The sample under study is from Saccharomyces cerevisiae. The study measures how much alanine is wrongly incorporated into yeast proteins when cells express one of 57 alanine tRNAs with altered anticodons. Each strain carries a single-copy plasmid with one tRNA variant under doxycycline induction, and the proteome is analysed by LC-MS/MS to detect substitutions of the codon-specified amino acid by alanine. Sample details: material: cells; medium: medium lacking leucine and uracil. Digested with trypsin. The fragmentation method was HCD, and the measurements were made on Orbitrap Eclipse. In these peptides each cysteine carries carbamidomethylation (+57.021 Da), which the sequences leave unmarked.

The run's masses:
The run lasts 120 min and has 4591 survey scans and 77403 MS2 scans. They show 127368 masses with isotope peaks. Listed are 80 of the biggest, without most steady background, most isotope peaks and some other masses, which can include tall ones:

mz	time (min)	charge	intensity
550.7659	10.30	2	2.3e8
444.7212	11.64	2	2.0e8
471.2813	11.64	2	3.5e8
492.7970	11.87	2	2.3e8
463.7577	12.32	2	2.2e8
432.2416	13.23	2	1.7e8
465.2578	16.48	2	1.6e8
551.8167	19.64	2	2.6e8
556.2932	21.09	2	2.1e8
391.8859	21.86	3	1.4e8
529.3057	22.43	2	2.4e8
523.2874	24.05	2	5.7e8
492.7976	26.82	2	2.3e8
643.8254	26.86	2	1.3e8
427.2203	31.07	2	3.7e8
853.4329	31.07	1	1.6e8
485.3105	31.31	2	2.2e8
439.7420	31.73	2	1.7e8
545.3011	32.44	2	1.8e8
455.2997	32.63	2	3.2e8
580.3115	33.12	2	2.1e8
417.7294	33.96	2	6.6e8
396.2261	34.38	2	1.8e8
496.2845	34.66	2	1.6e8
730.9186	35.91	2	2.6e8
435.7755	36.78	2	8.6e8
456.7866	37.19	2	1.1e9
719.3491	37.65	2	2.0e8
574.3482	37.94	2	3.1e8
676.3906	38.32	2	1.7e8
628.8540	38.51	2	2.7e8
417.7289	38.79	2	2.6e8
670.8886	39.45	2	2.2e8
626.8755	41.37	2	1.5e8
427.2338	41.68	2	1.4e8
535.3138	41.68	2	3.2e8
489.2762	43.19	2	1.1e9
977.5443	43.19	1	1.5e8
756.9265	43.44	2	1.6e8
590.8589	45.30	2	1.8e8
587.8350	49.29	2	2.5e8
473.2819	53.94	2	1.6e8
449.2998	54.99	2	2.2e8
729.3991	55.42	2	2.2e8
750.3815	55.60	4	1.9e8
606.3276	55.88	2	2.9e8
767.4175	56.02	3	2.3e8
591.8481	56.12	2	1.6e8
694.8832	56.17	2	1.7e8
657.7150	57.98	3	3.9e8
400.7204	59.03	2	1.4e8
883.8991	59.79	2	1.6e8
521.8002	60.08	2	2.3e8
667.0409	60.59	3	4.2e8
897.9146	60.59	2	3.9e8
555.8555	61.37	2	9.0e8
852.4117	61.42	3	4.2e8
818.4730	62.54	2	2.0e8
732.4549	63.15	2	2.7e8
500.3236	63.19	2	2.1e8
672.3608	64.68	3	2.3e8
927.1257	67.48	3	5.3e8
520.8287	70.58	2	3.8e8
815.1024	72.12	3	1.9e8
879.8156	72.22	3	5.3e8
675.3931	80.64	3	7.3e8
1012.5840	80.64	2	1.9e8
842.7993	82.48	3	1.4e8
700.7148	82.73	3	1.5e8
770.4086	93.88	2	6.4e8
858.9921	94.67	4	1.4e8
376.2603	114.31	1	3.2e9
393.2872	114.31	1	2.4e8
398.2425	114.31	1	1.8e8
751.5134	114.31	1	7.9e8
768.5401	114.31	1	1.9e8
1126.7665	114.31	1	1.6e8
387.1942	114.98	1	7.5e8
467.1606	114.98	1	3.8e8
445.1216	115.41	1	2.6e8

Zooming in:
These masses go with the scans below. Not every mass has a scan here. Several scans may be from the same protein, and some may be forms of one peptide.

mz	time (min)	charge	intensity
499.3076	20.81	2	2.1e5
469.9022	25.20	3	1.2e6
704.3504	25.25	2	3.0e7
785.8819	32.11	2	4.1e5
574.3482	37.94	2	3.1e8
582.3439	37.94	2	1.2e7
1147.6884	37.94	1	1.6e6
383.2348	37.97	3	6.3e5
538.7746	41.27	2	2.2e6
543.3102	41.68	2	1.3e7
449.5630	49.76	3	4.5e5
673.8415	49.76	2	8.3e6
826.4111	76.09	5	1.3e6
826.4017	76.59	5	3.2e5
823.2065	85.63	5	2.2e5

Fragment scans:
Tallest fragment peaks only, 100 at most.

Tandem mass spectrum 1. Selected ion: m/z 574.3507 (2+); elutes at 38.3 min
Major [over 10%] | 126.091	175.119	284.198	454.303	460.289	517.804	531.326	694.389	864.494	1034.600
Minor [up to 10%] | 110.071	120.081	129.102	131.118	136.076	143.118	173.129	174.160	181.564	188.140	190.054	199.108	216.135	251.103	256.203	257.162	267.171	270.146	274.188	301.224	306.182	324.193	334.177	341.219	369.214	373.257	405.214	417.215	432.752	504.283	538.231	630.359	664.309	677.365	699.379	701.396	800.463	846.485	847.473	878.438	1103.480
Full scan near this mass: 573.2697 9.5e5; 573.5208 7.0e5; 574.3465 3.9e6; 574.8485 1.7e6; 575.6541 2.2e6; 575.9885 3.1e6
Assignments:
175.119  y1
274.188  y2
373.257  y3
460.289  y4
531.326  y5
694.389  y6
864.494  y7
432.752  y7++
1034.600  y8
517.804  y8++
284.198  b2
454.303  b3
257.162  y2-NH3
677.365  y6-NH3
846.485  y7-H2O
847.473  y7-NH3
267.171  b2-NH3
256.203  a2
306.182  int. K(ac)Y-CO
334.177  int. K(ac)Y
341.219  int. K(ac)K(ac)
405.214  int. K(ac)YA
504.283  int. K(ac)K(ac)Y
126.091  immonium K(ac)-NH3
136.076  immonium Y
143.118  immonium K(ac)
Call: IK(ac)K(ac)YASVVR
Posterior probability: 0.90
Protein: Large ribosomal subunit protein uL3 (RPL3, P14126)

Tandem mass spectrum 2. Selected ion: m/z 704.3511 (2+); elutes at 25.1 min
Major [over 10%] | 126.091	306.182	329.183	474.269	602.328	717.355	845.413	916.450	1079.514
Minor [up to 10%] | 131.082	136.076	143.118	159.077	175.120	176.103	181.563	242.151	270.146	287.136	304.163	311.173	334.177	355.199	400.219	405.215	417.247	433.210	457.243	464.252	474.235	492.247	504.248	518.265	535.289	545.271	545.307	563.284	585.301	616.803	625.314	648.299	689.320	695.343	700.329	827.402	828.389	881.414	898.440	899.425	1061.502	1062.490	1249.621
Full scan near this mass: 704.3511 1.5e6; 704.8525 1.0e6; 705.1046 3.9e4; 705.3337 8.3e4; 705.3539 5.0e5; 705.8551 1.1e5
Assignments:
175.120  y1
304.163  y2
417.247  y3
474.269  y4
545.307  y5
602.328  y6
717.355  y7
845.413  y8
916.450  y9
1079.514  y10
1249.621  y11
625.314  y11++
159.077  b2
329.183  b3
492.247  b4
563.284  b5
287.136  y2-NH3
400.219  y3-NH3
457.243  y4-NH3
585.301  y6-NH3
700.329  y7-NH3
827.402  y8-H2O
828.389  y8-NH3
898.440  y9-H2O
899.425  y9-NH3
1061.502  y10-H2O
1062.490  y10-NH3
616.803  y11-NH3++
311.173  b3-H2O
474.235  b4-H2O
545.271  b5-H2O
131.082  a2
464.252  a4
535.289  a5
695.343  precursor-H2O++
242.151  int. AK(ac)
306.182  int. K(ac)Y-CO
334.177  int. K(ac)Y
405.215  int. AK(ac)Y
126.091  immonium K(ac)-NH3
136.076  immonium Y
143.118  immonium K(ac)
Call: SAK(ac)YAQDGAGIER
Posterior probability: 0.99
Protein: Large ribosomal subunit protein uL3 (RPL3, P14126)

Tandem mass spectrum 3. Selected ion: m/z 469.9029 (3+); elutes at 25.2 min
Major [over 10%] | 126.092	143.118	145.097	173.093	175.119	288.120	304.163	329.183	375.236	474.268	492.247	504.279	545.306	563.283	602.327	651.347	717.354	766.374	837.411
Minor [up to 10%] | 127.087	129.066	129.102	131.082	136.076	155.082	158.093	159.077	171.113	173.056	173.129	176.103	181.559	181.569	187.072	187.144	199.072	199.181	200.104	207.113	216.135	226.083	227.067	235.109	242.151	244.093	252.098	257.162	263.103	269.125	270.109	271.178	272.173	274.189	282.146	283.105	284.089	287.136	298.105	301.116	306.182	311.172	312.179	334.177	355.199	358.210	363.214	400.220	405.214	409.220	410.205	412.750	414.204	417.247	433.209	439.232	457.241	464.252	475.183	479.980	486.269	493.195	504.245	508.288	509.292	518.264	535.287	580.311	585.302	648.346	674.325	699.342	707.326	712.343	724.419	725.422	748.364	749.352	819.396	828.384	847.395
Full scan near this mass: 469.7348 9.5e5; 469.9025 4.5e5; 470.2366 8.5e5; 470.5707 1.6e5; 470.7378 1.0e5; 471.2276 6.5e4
The same neutral mass as scan 2, at another charge and at about the same time. Shared peaks include scan 2's b5, y1, y2, y3, y4, y5, y6 and y7.
Assignments:
175.119  y1
304.163  y2
417.247  y3
474.268  y4
545.306  y5
602.327  y6
717.354  y7
159.077  b2
329.183  b3
492.247  b4
563.283  b5
282.146  b5++
158.093  y1-NH3
287.136  y2-NH3
400.220  y3-NH3
457.241  y4-NH3
585.302  y6-NH3
699.342  y7-H2O
828.384  y8-NH3
414.204  y8-H2O++
311.172  b3-H2O
131.082  a2
464.252  a4
535.287  a5
242.151  int. AGI
244.093  int. DGA
301.116  int. QDG
405.214  int. AK(ac)Y
126.092  immonium K(ac)-NH3
136.076  immonium Y
143.118  immonium K(ac)
Call: SAK(ac)YAQDGAGIER
Posterior probability: 0.99
Protein: Large ribosomal subunit protein uL3 (RPL3, P14126)

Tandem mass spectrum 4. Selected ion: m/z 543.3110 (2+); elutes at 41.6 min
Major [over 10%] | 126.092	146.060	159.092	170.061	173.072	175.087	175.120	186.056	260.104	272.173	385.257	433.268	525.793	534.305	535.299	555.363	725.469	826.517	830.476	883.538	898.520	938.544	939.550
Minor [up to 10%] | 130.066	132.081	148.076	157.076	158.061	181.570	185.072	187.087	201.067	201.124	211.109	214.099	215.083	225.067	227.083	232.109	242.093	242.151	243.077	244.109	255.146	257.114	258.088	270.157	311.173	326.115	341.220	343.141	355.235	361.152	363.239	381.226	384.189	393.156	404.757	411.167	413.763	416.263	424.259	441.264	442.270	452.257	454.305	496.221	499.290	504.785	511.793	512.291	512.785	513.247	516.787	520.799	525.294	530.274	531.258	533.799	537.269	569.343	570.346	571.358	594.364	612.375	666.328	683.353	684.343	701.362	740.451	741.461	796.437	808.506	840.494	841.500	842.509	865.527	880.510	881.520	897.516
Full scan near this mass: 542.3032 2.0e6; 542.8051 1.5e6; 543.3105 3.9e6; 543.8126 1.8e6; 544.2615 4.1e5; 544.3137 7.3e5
Assignments:
175.120  y1
272.173  y2
385.257  y3
741.461  y5
842.509  y6
244.109  b2
701.362  b5
255.146  y2-NH3
881.520  y7-H2O
441.264  y7-H2O++
683.353  b5-H2O
684.343  b5-NH3
796.437  b6-H2O
534.305  precursor-H2O++
159.092  immonium W
Call: WGTKK(succ)LPR
Posterior probability: 0.80
Also possible: WGTK(succ)KLPR 0.10
Protein: Large ribosomal subunit protein uL3 (RPL3, P14126)

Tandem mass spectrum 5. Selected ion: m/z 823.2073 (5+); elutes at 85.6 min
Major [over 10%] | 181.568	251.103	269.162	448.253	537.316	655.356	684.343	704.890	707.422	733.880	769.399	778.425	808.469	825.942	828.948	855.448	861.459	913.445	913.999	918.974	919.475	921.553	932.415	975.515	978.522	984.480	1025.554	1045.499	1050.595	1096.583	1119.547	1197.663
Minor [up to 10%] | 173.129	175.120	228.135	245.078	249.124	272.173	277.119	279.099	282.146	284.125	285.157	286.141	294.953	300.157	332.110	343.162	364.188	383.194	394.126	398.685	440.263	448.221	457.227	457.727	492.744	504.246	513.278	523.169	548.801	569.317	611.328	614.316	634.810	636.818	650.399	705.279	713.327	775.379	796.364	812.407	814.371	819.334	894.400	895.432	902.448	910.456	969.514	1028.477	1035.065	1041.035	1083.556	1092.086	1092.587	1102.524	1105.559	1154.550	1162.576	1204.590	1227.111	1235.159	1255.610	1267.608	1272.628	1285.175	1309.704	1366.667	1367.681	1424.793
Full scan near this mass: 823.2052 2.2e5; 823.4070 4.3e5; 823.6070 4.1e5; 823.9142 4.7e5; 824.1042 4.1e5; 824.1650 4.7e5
Assignments:
175.120  y1
569.317  y5
902.448  y8
1367.681  y12
684.343  y12++
733.880  y13++
769.399  y14++
825.942  y15++
861.459  y16++
918.974  y17++
975.515  y18++
1041.035  y19++
1105.559  y20++
1162.576  y21++
775.379  y21+++
713.327  b5
814.371  b6
913.445  b7
457.227  b7++
984.480  b8
492.744  b8++
1083.556  b9
1267.608  b34+++
910.456  y17-NH3++
796.364  b6-H2O
398.685  b6-H2O++
895.432  b7-H2O
448.221  b7-H2O++
1366.667  b12-H2O
286.141  int. AVD
300.157  int. IDA
504.246  int. VFEQ
457.727  b7++ 13C
919.475  y17++ 13C
Call: EHFEK(ac)TVAVDSVFEQNEMIDAIAVTK(ac)GHGFEGVTHR
Posterior probability: 0.90
Protein: Large ribosomal subunit protein uL3 (RPL3, P14126)

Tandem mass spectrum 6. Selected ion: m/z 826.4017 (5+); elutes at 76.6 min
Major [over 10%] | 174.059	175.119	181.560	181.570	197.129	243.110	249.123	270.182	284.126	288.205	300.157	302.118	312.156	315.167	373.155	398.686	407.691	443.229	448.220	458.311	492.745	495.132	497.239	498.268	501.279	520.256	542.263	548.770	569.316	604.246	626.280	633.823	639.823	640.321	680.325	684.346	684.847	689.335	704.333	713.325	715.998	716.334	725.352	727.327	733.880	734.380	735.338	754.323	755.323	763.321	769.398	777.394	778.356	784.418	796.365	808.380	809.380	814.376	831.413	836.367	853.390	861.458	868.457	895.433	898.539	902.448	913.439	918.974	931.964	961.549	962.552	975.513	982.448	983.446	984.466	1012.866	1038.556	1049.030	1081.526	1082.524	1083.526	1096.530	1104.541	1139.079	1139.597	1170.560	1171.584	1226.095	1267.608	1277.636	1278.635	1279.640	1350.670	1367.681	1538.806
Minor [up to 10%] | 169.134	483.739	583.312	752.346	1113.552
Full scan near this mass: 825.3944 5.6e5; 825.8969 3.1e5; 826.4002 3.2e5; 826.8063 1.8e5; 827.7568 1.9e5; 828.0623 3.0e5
Relative to scan 5, the neutral mass is about 15.97 Da heavier. The peaks in common include that scan's y8, y12, y12++, y13++, y14++, y16++, y17++ and y18++. Moved by the same mass, divided by the ion's charge: that scan's y19++ to 1049.030, y20++ to 1113.552.
Assignments:
175.119  y1
569.316  y5
902.448  y8
520.256  y9++
1096.530  y10
548.770  y10++
633.823  y11++
1367.681  y12
684.346  y12++
733.880  y13++
769.398  y14++
861.458  y16++
918.974  y17++
975.513  y18++
1049.030  y19++
1113.552  y20++
713.325  b5
814.376  b6
407.691  b6++
913.439  b7
492.745  b8++
1104.541  y20-H2O++
1226.095  y22-NH3++
796.365  b6-H2O
398.686  b6-H2O++
895.433  b7-H2O
448.220  b7-H2O++
483.739  b8-H2O++
1267.608  b11-H2O
270.182  int. VAV
300.157  int. IDA
684.847  y12++ 13C
734.380  y13++ 13C
Call: EHFEK(ac)TVAVDSVFEQNEM(ox)IDAIAVTK(ac)GHGFEGVTHR
Posterior probability: 0.90
Protein: Large ribosomal subunit protein uL3 (RPL3, P14126)

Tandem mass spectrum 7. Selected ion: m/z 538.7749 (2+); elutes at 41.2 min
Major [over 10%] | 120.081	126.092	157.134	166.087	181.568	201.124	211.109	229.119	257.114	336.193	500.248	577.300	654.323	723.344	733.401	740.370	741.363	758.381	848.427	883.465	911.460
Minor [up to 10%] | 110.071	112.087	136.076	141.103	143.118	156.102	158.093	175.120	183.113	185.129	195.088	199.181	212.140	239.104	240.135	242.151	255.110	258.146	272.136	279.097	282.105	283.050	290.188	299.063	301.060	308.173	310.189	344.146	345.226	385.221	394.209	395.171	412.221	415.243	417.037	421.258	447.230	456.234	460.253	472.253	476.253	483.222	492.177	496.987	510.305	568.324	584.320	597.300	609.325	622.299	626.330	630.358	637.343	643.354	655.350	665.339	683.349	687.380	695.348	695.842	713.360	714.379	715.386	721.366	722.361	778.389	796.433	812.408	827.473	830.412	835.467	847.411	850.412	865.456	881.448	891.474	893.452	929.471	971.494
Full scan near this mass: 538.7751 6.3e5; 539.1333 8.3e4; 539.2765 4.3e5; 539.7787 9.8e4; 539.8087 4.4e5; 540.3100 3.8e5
Assignments:
166.087  y1
336.193  y2
577.300  y5
733.401  y6
848.427  y7
229.119  b2
344.146  b3
500.248  b4
597.300  b5
654.323  b6
911.460  b8
456.234  b8++
715.386  y6-H2O
830.412  y7-H2O
472.253  y8-H2O++
211.109  b2-H2O
483.222  b4-NH3
723.344  b7-H2O
893.452  b8-H2O
447.230  b8-H2O++
201.124  a2
626.330  a6
883.465  a8
240.135  int. SK(ac)-H2O
258.146  int. SK(ac)
272.136  int. DR
385.221  int. LDR
412.221  int. PGSK(ac)
112.087  immonium R-NH3
120.081  immonium F
126.092  immonium K(ac)-NH3
143.118  immonium K(ac)
Call: DLDRPGSK(ac)F
Posterior probability: 0.99
Protein: Large ribosomal subunit protein uL3 (RPL3, P14126)

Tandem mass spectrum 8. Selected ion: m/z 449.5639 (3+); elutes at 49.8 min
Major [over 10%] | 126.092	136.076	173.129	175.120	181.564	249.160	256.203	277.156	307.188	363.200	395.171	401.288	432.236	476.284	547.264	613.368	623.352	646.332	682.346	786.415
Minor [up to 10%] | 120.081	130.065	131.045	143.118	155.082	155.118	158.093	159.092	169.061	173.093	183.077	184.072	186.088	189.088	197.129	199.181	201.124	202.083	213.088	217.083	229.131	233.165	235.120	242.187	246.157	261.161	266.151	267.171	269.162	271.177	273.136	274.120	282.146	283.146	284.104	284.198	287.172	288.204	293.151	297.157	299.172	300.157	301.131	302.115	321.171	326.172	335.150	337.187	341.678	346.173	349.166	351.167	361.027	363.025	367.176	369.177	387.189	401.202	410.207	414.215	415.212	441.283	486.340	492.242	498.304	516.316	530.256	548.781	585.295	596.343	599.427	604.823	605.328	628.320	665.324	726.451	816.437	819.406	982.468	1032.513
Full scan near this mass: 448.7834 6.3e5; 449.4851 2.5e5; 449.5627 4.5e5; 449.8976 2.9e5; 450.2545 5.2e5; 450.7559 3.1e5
Assignments:
175.120  y1
246.157  y2
432.236  y3
547.264  y4
646.332  y5
816.437  y6
1032.513  y8
202.083  b3
158.093  y1-NH3
229.131  y2-NH3
415.212  y3-NH3
628.320  y5-H2O
184.072  b3-H2O
297.157  b4-H2O
126.092  immonium K(ac)-NH3
143.118  immonium K(ac)
159.092  immonium W
Call: GGSISEK(ac)VDWAR
Posterior probability: 0.99
Protein: Large ribosomal subunit protein uL3 (RPL3, P14126)

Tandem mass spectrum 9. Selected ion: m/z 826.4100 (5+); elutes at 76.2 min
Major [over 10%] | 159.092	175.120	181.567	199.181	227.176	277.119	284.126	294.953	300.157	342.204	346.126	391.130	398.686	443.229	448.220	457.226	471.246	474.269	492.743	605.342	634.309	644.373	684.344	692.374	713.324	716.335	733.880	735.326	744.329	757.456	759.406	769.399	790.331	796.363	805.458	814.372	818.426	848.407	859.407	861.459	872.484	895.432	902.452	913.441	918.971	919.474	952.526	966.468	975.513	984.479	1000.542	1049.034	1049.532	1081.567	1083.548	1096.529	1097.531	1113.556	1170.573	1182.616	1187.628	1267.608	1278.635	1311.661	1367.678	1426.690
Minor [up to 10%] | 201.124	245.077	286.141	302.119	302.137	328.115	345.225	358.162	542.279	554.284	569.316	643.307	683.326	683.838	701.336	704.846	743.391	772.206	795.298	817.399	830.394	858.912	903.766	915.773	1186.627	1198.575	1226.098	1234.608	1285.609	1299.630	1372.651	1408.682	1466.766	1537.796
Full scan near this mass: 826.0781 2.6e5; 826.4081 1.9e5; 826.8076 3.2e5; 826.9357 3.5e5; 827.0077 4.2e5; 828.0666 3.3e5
The same precursor as scan 6 and at about the same time. Recurring here: scan 6's y12++, y13++, y14++, y16++, y17++, y18++, y19++ and y20++.
Assignments:
175.120  y1
569.316  y5
902.452  y8
1096.529  y10
1367.678  y12
684.344  y12++
733.880  y13++
1537.796  y14
769.399  y14++
861.459  y16++
918.971  y17++
975.513  y18++
1049.034  y19++
1113.556  y20++
1170.573  y21++
1234.608  y22++
1372.651  y24++
713.324  b5
814.372  b6
913.441  b7
457.226  b7++
984.479  b8
492.743  b8++
1083.548  b9
542.279  b9++
1198.575  b10
1285.609  b11
643.307  b11++
1226.098  y22-NH3++
796.363  b6-H2O
398.686  b6-H2O++
895.432  b7-H2O
448.220  b7-H2O++
966.468  b8-H2O
1267.608  b11-H2O
634.309  b11-H2O++
683.838  b12-H2O++
284.126  int. VDS-H2O
286.141  int. AVD
300.157  int. IDA
302.137  int. VDS
391.130  int. NEM(ox)
919.474  y17++ 13C
1049.532  y19++ 13C
1097.531  y10 13C
Call: EHFEK(ac)TVAVDSVFEQNEM(ox)IDAIAVTK(ac)GHGFEGVTHR
Posterior probability: 0.90
Protein: Large ribosomal subunit protein uL3 (RPL3, P14126)

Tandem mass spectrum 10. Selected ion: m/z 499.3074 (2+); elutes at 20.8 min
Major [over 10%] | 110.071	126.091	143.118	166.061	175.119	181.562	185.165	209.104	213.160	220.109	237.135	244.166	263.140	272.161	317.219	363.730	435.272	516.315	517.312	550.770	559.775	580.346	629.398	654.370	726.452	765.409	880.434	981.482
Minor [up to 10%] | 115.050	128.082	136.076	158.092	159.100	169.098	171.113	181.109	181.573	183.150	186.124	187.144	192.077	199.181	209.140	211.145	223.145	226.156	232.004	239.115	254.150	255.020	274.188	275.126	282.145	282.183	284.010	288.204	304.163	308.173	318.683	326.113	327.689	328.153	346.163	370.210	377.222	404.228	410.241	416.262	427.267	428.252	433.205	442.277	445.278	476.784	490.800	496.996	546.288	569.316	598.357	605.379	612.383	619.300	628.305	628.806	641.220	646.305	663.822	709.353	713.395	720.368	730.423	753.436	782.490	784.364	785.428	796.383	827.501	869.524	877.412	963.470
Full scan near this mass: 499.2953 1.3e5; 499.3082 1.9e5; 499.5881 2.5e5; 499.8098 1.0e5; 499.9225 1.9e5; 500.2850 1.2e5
Assignments:
317.219  y2
445.278  y3
516.315  y4
629.398  y5
726.452  y6
363.730  y6++
827.501  y7
272.161  b2
171.113  y1-H2O
427.267  y3-H2O
428.252  y3-NH3
254.150  b2-H2O
143.118  a1
244.166  a2
282.183  int. PLA
410.241  int. PLAQ
126.091  immonium K(ac)-NH3
Call: K(ac)TPLAQKK(ac)
Posterior probability: 0.60
Also possible: K(ac)TPLAQK(ac)K 0.30
Protein: Large ribosomal subunit protein uL3 (RPL3, P14126)

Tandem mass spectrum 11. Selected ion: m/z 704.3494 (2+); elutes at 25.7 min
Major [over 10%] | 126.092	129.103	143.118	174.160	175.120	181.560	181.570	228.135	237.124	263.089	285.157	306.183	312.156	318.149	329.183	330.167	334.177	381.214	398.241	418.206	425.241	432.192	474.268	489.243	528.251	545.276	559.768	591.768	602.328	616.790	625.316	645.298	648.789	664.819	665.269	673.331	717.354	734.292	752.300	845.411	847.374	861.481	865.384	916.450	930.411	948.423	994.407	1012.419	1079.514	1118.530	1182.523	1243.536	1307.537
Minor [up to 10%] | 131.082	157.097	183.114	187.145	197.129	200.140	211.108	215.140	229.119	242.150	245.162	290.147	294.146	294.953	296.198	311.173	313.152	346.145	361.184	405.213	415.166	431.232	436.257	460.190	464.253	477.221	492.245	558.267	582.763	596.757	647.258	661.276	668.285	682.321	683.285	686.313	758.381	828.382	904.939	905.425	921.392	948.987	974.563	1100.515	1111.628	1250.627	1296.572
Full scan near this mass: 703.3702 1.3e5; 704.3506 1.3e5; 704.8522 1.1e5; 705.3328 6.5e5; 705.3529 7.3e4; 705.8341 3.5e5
The same neutral mass as scan 3, in a different charge state and at about the same time. The peaks in common include that scan's b3, b4, y1, y4, y6 and y7.
Assignments:
175.120  y1
474.268  y4
602.328  y6
717.354  y7
845.411  y8
916.450  y9
1079.514  y10
625.316  y11++
329.183  b3
492.245  b4
828.382  y8-NH3
311.173  b3-H2O
312.156  b3-NH3
545.276  b5-H2O
673.331  b6-H2O
131.082  a2
464.253  a4
242.150  int. AGI
405.213  int. AK(ac)Y
126.092  immonium K(ac)-NH3
143.118  immonium K(ac)
Call: SAK(ac)YAQDGAGIER
Posterior probability: 0.99
Protein: Large ribosomal subunit protein uL3 (RPL3, P14126)

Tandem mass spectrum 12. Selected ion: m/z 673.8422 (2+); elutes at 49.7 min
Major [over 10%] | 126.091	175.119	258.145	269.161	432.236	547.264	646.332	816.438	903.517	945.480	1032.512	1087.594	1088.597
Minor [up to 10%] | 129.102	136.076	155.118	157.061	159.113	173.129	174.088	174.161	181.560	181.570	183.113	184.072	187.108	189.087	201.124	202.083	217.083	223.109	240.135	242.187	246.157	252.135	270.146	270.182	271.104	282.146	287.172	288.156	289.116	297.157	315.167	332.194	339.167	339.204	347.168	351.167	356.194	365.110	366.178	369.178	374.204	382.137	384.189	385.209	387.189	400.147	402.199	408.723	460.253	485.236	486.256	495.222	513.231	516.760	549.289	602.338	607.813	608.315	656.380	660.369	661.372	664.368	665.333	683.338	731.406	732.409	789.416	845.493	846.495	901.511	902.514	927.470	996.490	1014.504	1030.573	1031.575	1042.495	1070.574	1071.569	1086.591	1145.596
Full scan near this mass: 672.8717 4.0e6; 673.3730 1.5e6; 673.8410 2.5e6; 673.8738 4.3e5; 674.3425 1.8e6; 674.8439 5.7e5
The same neutral mass as scan 8, at another charge and at about the same time. The peaks in common include that scan's b3, y1, y2, y3, y4, y5, y6 and y8.
Assignments:
175.119  y1
246.157  y2
432.236  y3
547.264  y4
646.332  y5
816.438  y6
408.723  y6++
945.480  y7
1032.512  y8
516.760  y8++
1145.596  y9
202.083  b3
315.167  b4
402.199  b5
927.470  y7-H2O
1014.504  y8-H2O
607.813  y10-H2O++
184.072  b3-H2O
297.157  b4-H2O
384.189  b5-H2O
513.231  b6-H2O
683.338  b7-H2O
174.088  a3
287.172  a4
374.204  a5
665.333  precursor-NH3++
173.129  int. SI-CO
183.113  int. SI-H2O
189.087  int. SE-CO
201.124  int. SI
217.083  int. SE
240.135  int. GSI-H2O
242.187  int. K(ac)V-CO
258.145  int. GSI
270.146  int. SIS-H2O
270.182  int. K(ac)V
288.156  int. SIS
369.178  int. SEK(ac)-H2O
385.209  int. K(ac)VD
387.189  int. SEK(ac)
486.256  int. SEK(ac)V
126.091  immonium K(ac)-NH3
608.315  y10-H2O++ 13C
Call: GGSISEK(ac)VDWAR
Posterior probability: 0.99
Protein: Large ribosomal subunit protein uL3 (RPL3, P14126)

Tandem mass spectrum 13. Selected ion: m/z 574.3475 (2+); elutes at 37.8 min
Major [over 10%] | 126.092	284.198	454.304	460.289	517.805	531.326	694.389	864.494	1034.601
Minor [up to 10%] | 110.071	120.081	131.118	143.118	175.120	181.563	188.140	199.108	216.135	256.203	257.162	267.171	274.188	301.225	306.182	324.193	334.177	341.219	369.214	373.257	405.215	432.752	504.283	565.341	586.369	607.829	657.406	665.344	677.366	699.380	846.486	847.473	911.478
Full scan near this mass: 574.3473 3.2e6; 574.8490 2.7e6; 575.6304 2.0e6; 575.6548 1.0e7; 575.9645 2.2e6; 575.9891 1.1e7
Same precursor as scan 1. Recurring here: scan 1's y3, y4, y5, y6, y7, y7++, y8 and y8++.
Assignments:
175.120  y1
274.188  y2
373.257  y3
460.289  y4
531.326  y5
694.389  y6
864.494  y7
432.752  y7++
1034.601  y8
517.805  y8++
284.198  b2
454.304  b3
257.162  y2-NH3
677.366  y6-NH3
846.486  y7-H2O
847.473  y7-NH3
267.171  b2-NH3
256.203  a2
565.341  precursor-H2O++
306.182  int. K(ac)Y-CO
334.177  int. K(ac)Y
341.219  int. K(ac)K(ac)
405.215  int. K(ac)YA
504.283  int. K(ac)K(ac)Y
126.092  immonium K(ac)-NH3
143.118  immonium K(ac)
Call: IK(ac)K(ac)YASVVR
Posterior probability: 0.90
Protein: Large ribosomal subunit protein uL3 (RPL3, P14126)

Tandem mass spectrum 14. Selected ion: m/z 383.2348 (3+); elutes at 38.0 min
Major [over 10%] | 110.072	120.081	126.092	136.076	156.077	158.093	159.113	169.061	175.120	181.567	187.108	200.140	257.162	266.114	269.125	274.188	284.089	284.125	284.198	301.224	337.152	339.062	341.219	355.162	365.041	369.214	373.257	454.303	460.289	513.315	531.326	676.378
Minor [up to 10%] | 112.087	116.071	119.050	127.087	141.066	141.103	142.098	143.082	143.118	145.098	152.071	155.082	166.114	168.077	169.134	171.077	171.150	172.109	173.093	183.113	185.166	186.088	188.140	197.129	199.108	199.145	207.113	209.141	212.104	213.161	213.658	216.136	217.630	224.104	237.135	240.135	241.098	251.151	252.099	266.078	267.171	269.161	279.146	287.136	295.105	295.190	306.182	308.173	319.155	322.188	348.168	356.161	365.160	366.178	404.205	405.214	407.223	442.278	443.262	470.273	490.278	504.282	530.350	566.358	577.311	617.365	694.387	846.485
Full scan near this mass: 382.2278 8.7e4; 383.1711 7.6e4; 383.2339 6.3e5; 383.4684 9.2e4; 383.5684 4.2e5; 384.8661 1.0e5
Same neutral mass as scan 13, at another charge and at about the same time. The peaks in common include scan 13's b2, b3, y1, y2, y3, y4, y5 and y6.
Assignments:
175.120  y1
274.188  y2
373.257  y3
460.289  y4
531.326  y5
694.387  y6
284.198  b2
454.303  b3
617.365  b4
158.093  y1-NH3
257.162  y2-NH3
442.278  y4-H2O
443.262  y4-NH3
513.315  y5-H2O
676.378  y6-H2O
846.485  y7-H2O
267.171  b2-NH3
405.214  int. K(ac)YA
504.282  int. K(ac)K(ac)Y
112.087  immonium R-NH3
126.092  immonium K(ac)-NH3
136.076  immonium Y
143.118  immonium K(ac)
Call: IK(ac)K(ac)YASVVR
Posterior probability: 0.90
Protein: Large ribosomal subunit protein uL3 (RPL3, P14126)

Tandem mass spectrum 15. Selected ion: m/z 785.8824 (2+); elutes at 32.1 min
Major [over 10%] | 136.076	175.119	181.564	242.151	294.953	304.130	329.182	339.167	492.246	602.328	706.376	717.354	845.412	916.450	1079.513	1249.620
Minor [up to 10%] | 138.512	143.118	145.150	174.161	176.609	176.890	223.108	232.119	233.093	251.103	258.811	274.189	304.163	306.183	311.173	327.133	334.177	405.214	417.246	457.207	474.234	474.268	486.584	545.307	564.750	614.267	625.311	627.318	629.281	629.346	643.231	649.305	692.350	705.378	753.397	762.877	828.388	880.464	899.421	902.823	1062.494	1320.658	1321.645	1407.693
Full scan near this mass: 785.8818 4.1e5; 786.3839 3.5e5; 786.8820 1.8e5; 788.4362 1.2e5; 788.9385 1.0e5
Relative to scan 2, this peptide measures about 163.06 Da heavier. The peaks in common include scan 2's y5, y6, y7, y8, y9, y10, y11 and y11++. Shifted by that mass: that scan's b3 to 492.246 (b4 here).
Assignments:
175.119  y1
304.163  y2
417.246  y3
474.268  y4
545.307  y5
602.328  y6
717.354  y7
845.412  y8
916.450  y9
1079.513  y10
1249.620  y11
625.311  y11++
1320.658  y12
1407.693  y13
251.103  b2
492.246  b4
828.388  y8-NH3
899.421  y9-NH3
1062.494  y10-NH3
233.093  b2-H2O
304.130  b3-H2O
474.234  b4-H2O
223.108  a2
242.151  int. AK(ac)
306.183  int. K(ac)Y-CO
311.173  int. SAK(ac)-H2O
329.182  int. SAK(ac)
334.177  int. K(ac)Y
405.214  int. AK(ac)Y
136.076  immonium Y
143.118  immonium K(ac)
Call: YSAK(ac)YAQDGAGIER
Posterior probability: 0.99
Protein: Large ribosomal subunit protein uL3 (RPL3, P14126)

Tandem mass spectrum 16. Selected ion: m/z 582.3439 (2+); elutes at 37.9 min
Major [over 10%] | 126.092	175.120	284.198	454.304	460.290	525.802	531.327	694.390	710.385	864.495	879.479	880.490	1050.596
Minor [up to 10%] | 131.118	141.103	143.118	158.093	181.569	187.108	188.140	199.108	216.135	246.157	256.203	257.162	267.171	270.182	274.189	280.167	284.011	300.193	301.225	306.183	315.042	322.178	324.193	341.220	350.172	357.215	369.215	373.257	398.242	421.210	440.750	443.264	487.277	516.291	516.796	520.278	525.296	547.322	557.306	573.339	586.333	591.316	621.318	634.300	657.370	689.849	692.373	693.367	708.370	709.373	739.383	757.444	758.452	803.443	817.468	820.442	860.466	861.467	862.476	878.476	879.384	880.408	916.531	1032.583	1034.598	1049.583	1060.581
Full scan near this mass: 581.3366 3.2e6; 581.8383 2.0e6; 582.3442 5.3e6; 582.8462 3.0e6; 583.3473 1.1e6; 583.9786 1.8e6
Compared with scan 1, the neutral mass is about 15.99 Da heavier. The peaks in common include that scan's y1, y2, y3, y4, y5 and y6. Moved by the same mass, divided by the ion's charge: scan 1's y8 to 1050.596, y8++ to 525.802.
Assignments:
175.120  y1
274.189  y2
373.257  y3
460.290  y4
531.327  y5
694.390  y6
1050.596  y8
525.802  y8++
158.093  y1-NH3
257.162  y2-NH3
443.264  y4-NH3
1032.583  y8-H2O
516.796  y8-H2O++
324.193  b2-H2O
573.339  precursor-H2O++
357.215  int. ASVV
421.210  int. YASV
520.278  int. K(succ)KY
591.316  int. K(succ)KYA
Call: IK(succ)KYASVVR
Posterior probability: 0.70
Also possible: IKK(succ)YASVVR 0.20
Protein: Large ribosomal subunit protein uL3 (RPL3, P14126)

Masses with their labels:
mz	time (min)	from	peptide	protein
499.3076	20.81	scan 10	K(ac)TPLAQKK(ac) (site uncertain)	RPL3
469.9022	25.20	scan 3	SAK(ac)YAQDGAGIER	RPL3
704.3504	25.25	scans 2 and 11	SAK(ac)YAQDGAGIER	RPL3
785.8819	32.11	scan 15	YSAK(ac)YAQDGAGIER	RPL3
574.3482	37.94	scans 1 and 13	IK(ac)K(ac)YASVVR	RPL3
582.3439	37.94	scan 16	IK(succ)KYASVVR (site uncertain)	RPL3
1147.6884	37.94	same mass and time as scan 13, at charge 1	IK(ac)K(ac)YASVVR	RPL3
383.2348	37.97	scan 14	IK(ac)K(ac)YASVVR	RPL3
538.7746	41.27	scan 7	DLDRPGSK(ac)F	RPL3
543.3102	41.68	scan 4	WGTKK(succ)LPR (site uncertain)	RPL3
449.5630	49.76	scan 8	GGSISEK(ac)VDWAR	RPL3
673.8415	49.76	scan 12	GGSISEK(ac)VDWAR	RPL3
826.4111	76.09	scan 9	EHFEK(ac)TVAVDSVFEQNEM(ox)IDAIAVTK(ac)GHGFEGVTHR	RPL3
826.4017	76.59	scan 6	EHFEK(ac)TVAVDSVFEQNEM(ox)IDAIAVTK(ac)GHGFEGVTHR	RPL3
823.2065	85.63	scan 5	EHFEK(ac)TVAVDSVFEQNEMIDAIAVTK(ac)GHGFEGVTHR	RPL3

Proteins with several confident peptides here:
- Scans 1, 2, 3, 4, 5, 6, 7, 8, 9, 10, 11, 12, 13, 14, 15 and 16: 8 peptides of Large ribosomal subunit protein uL3 (RPL3, P14126). These scans cover residues 59-67, 133-146, 151-159, 168-175 and 185-240 of its 387 residues.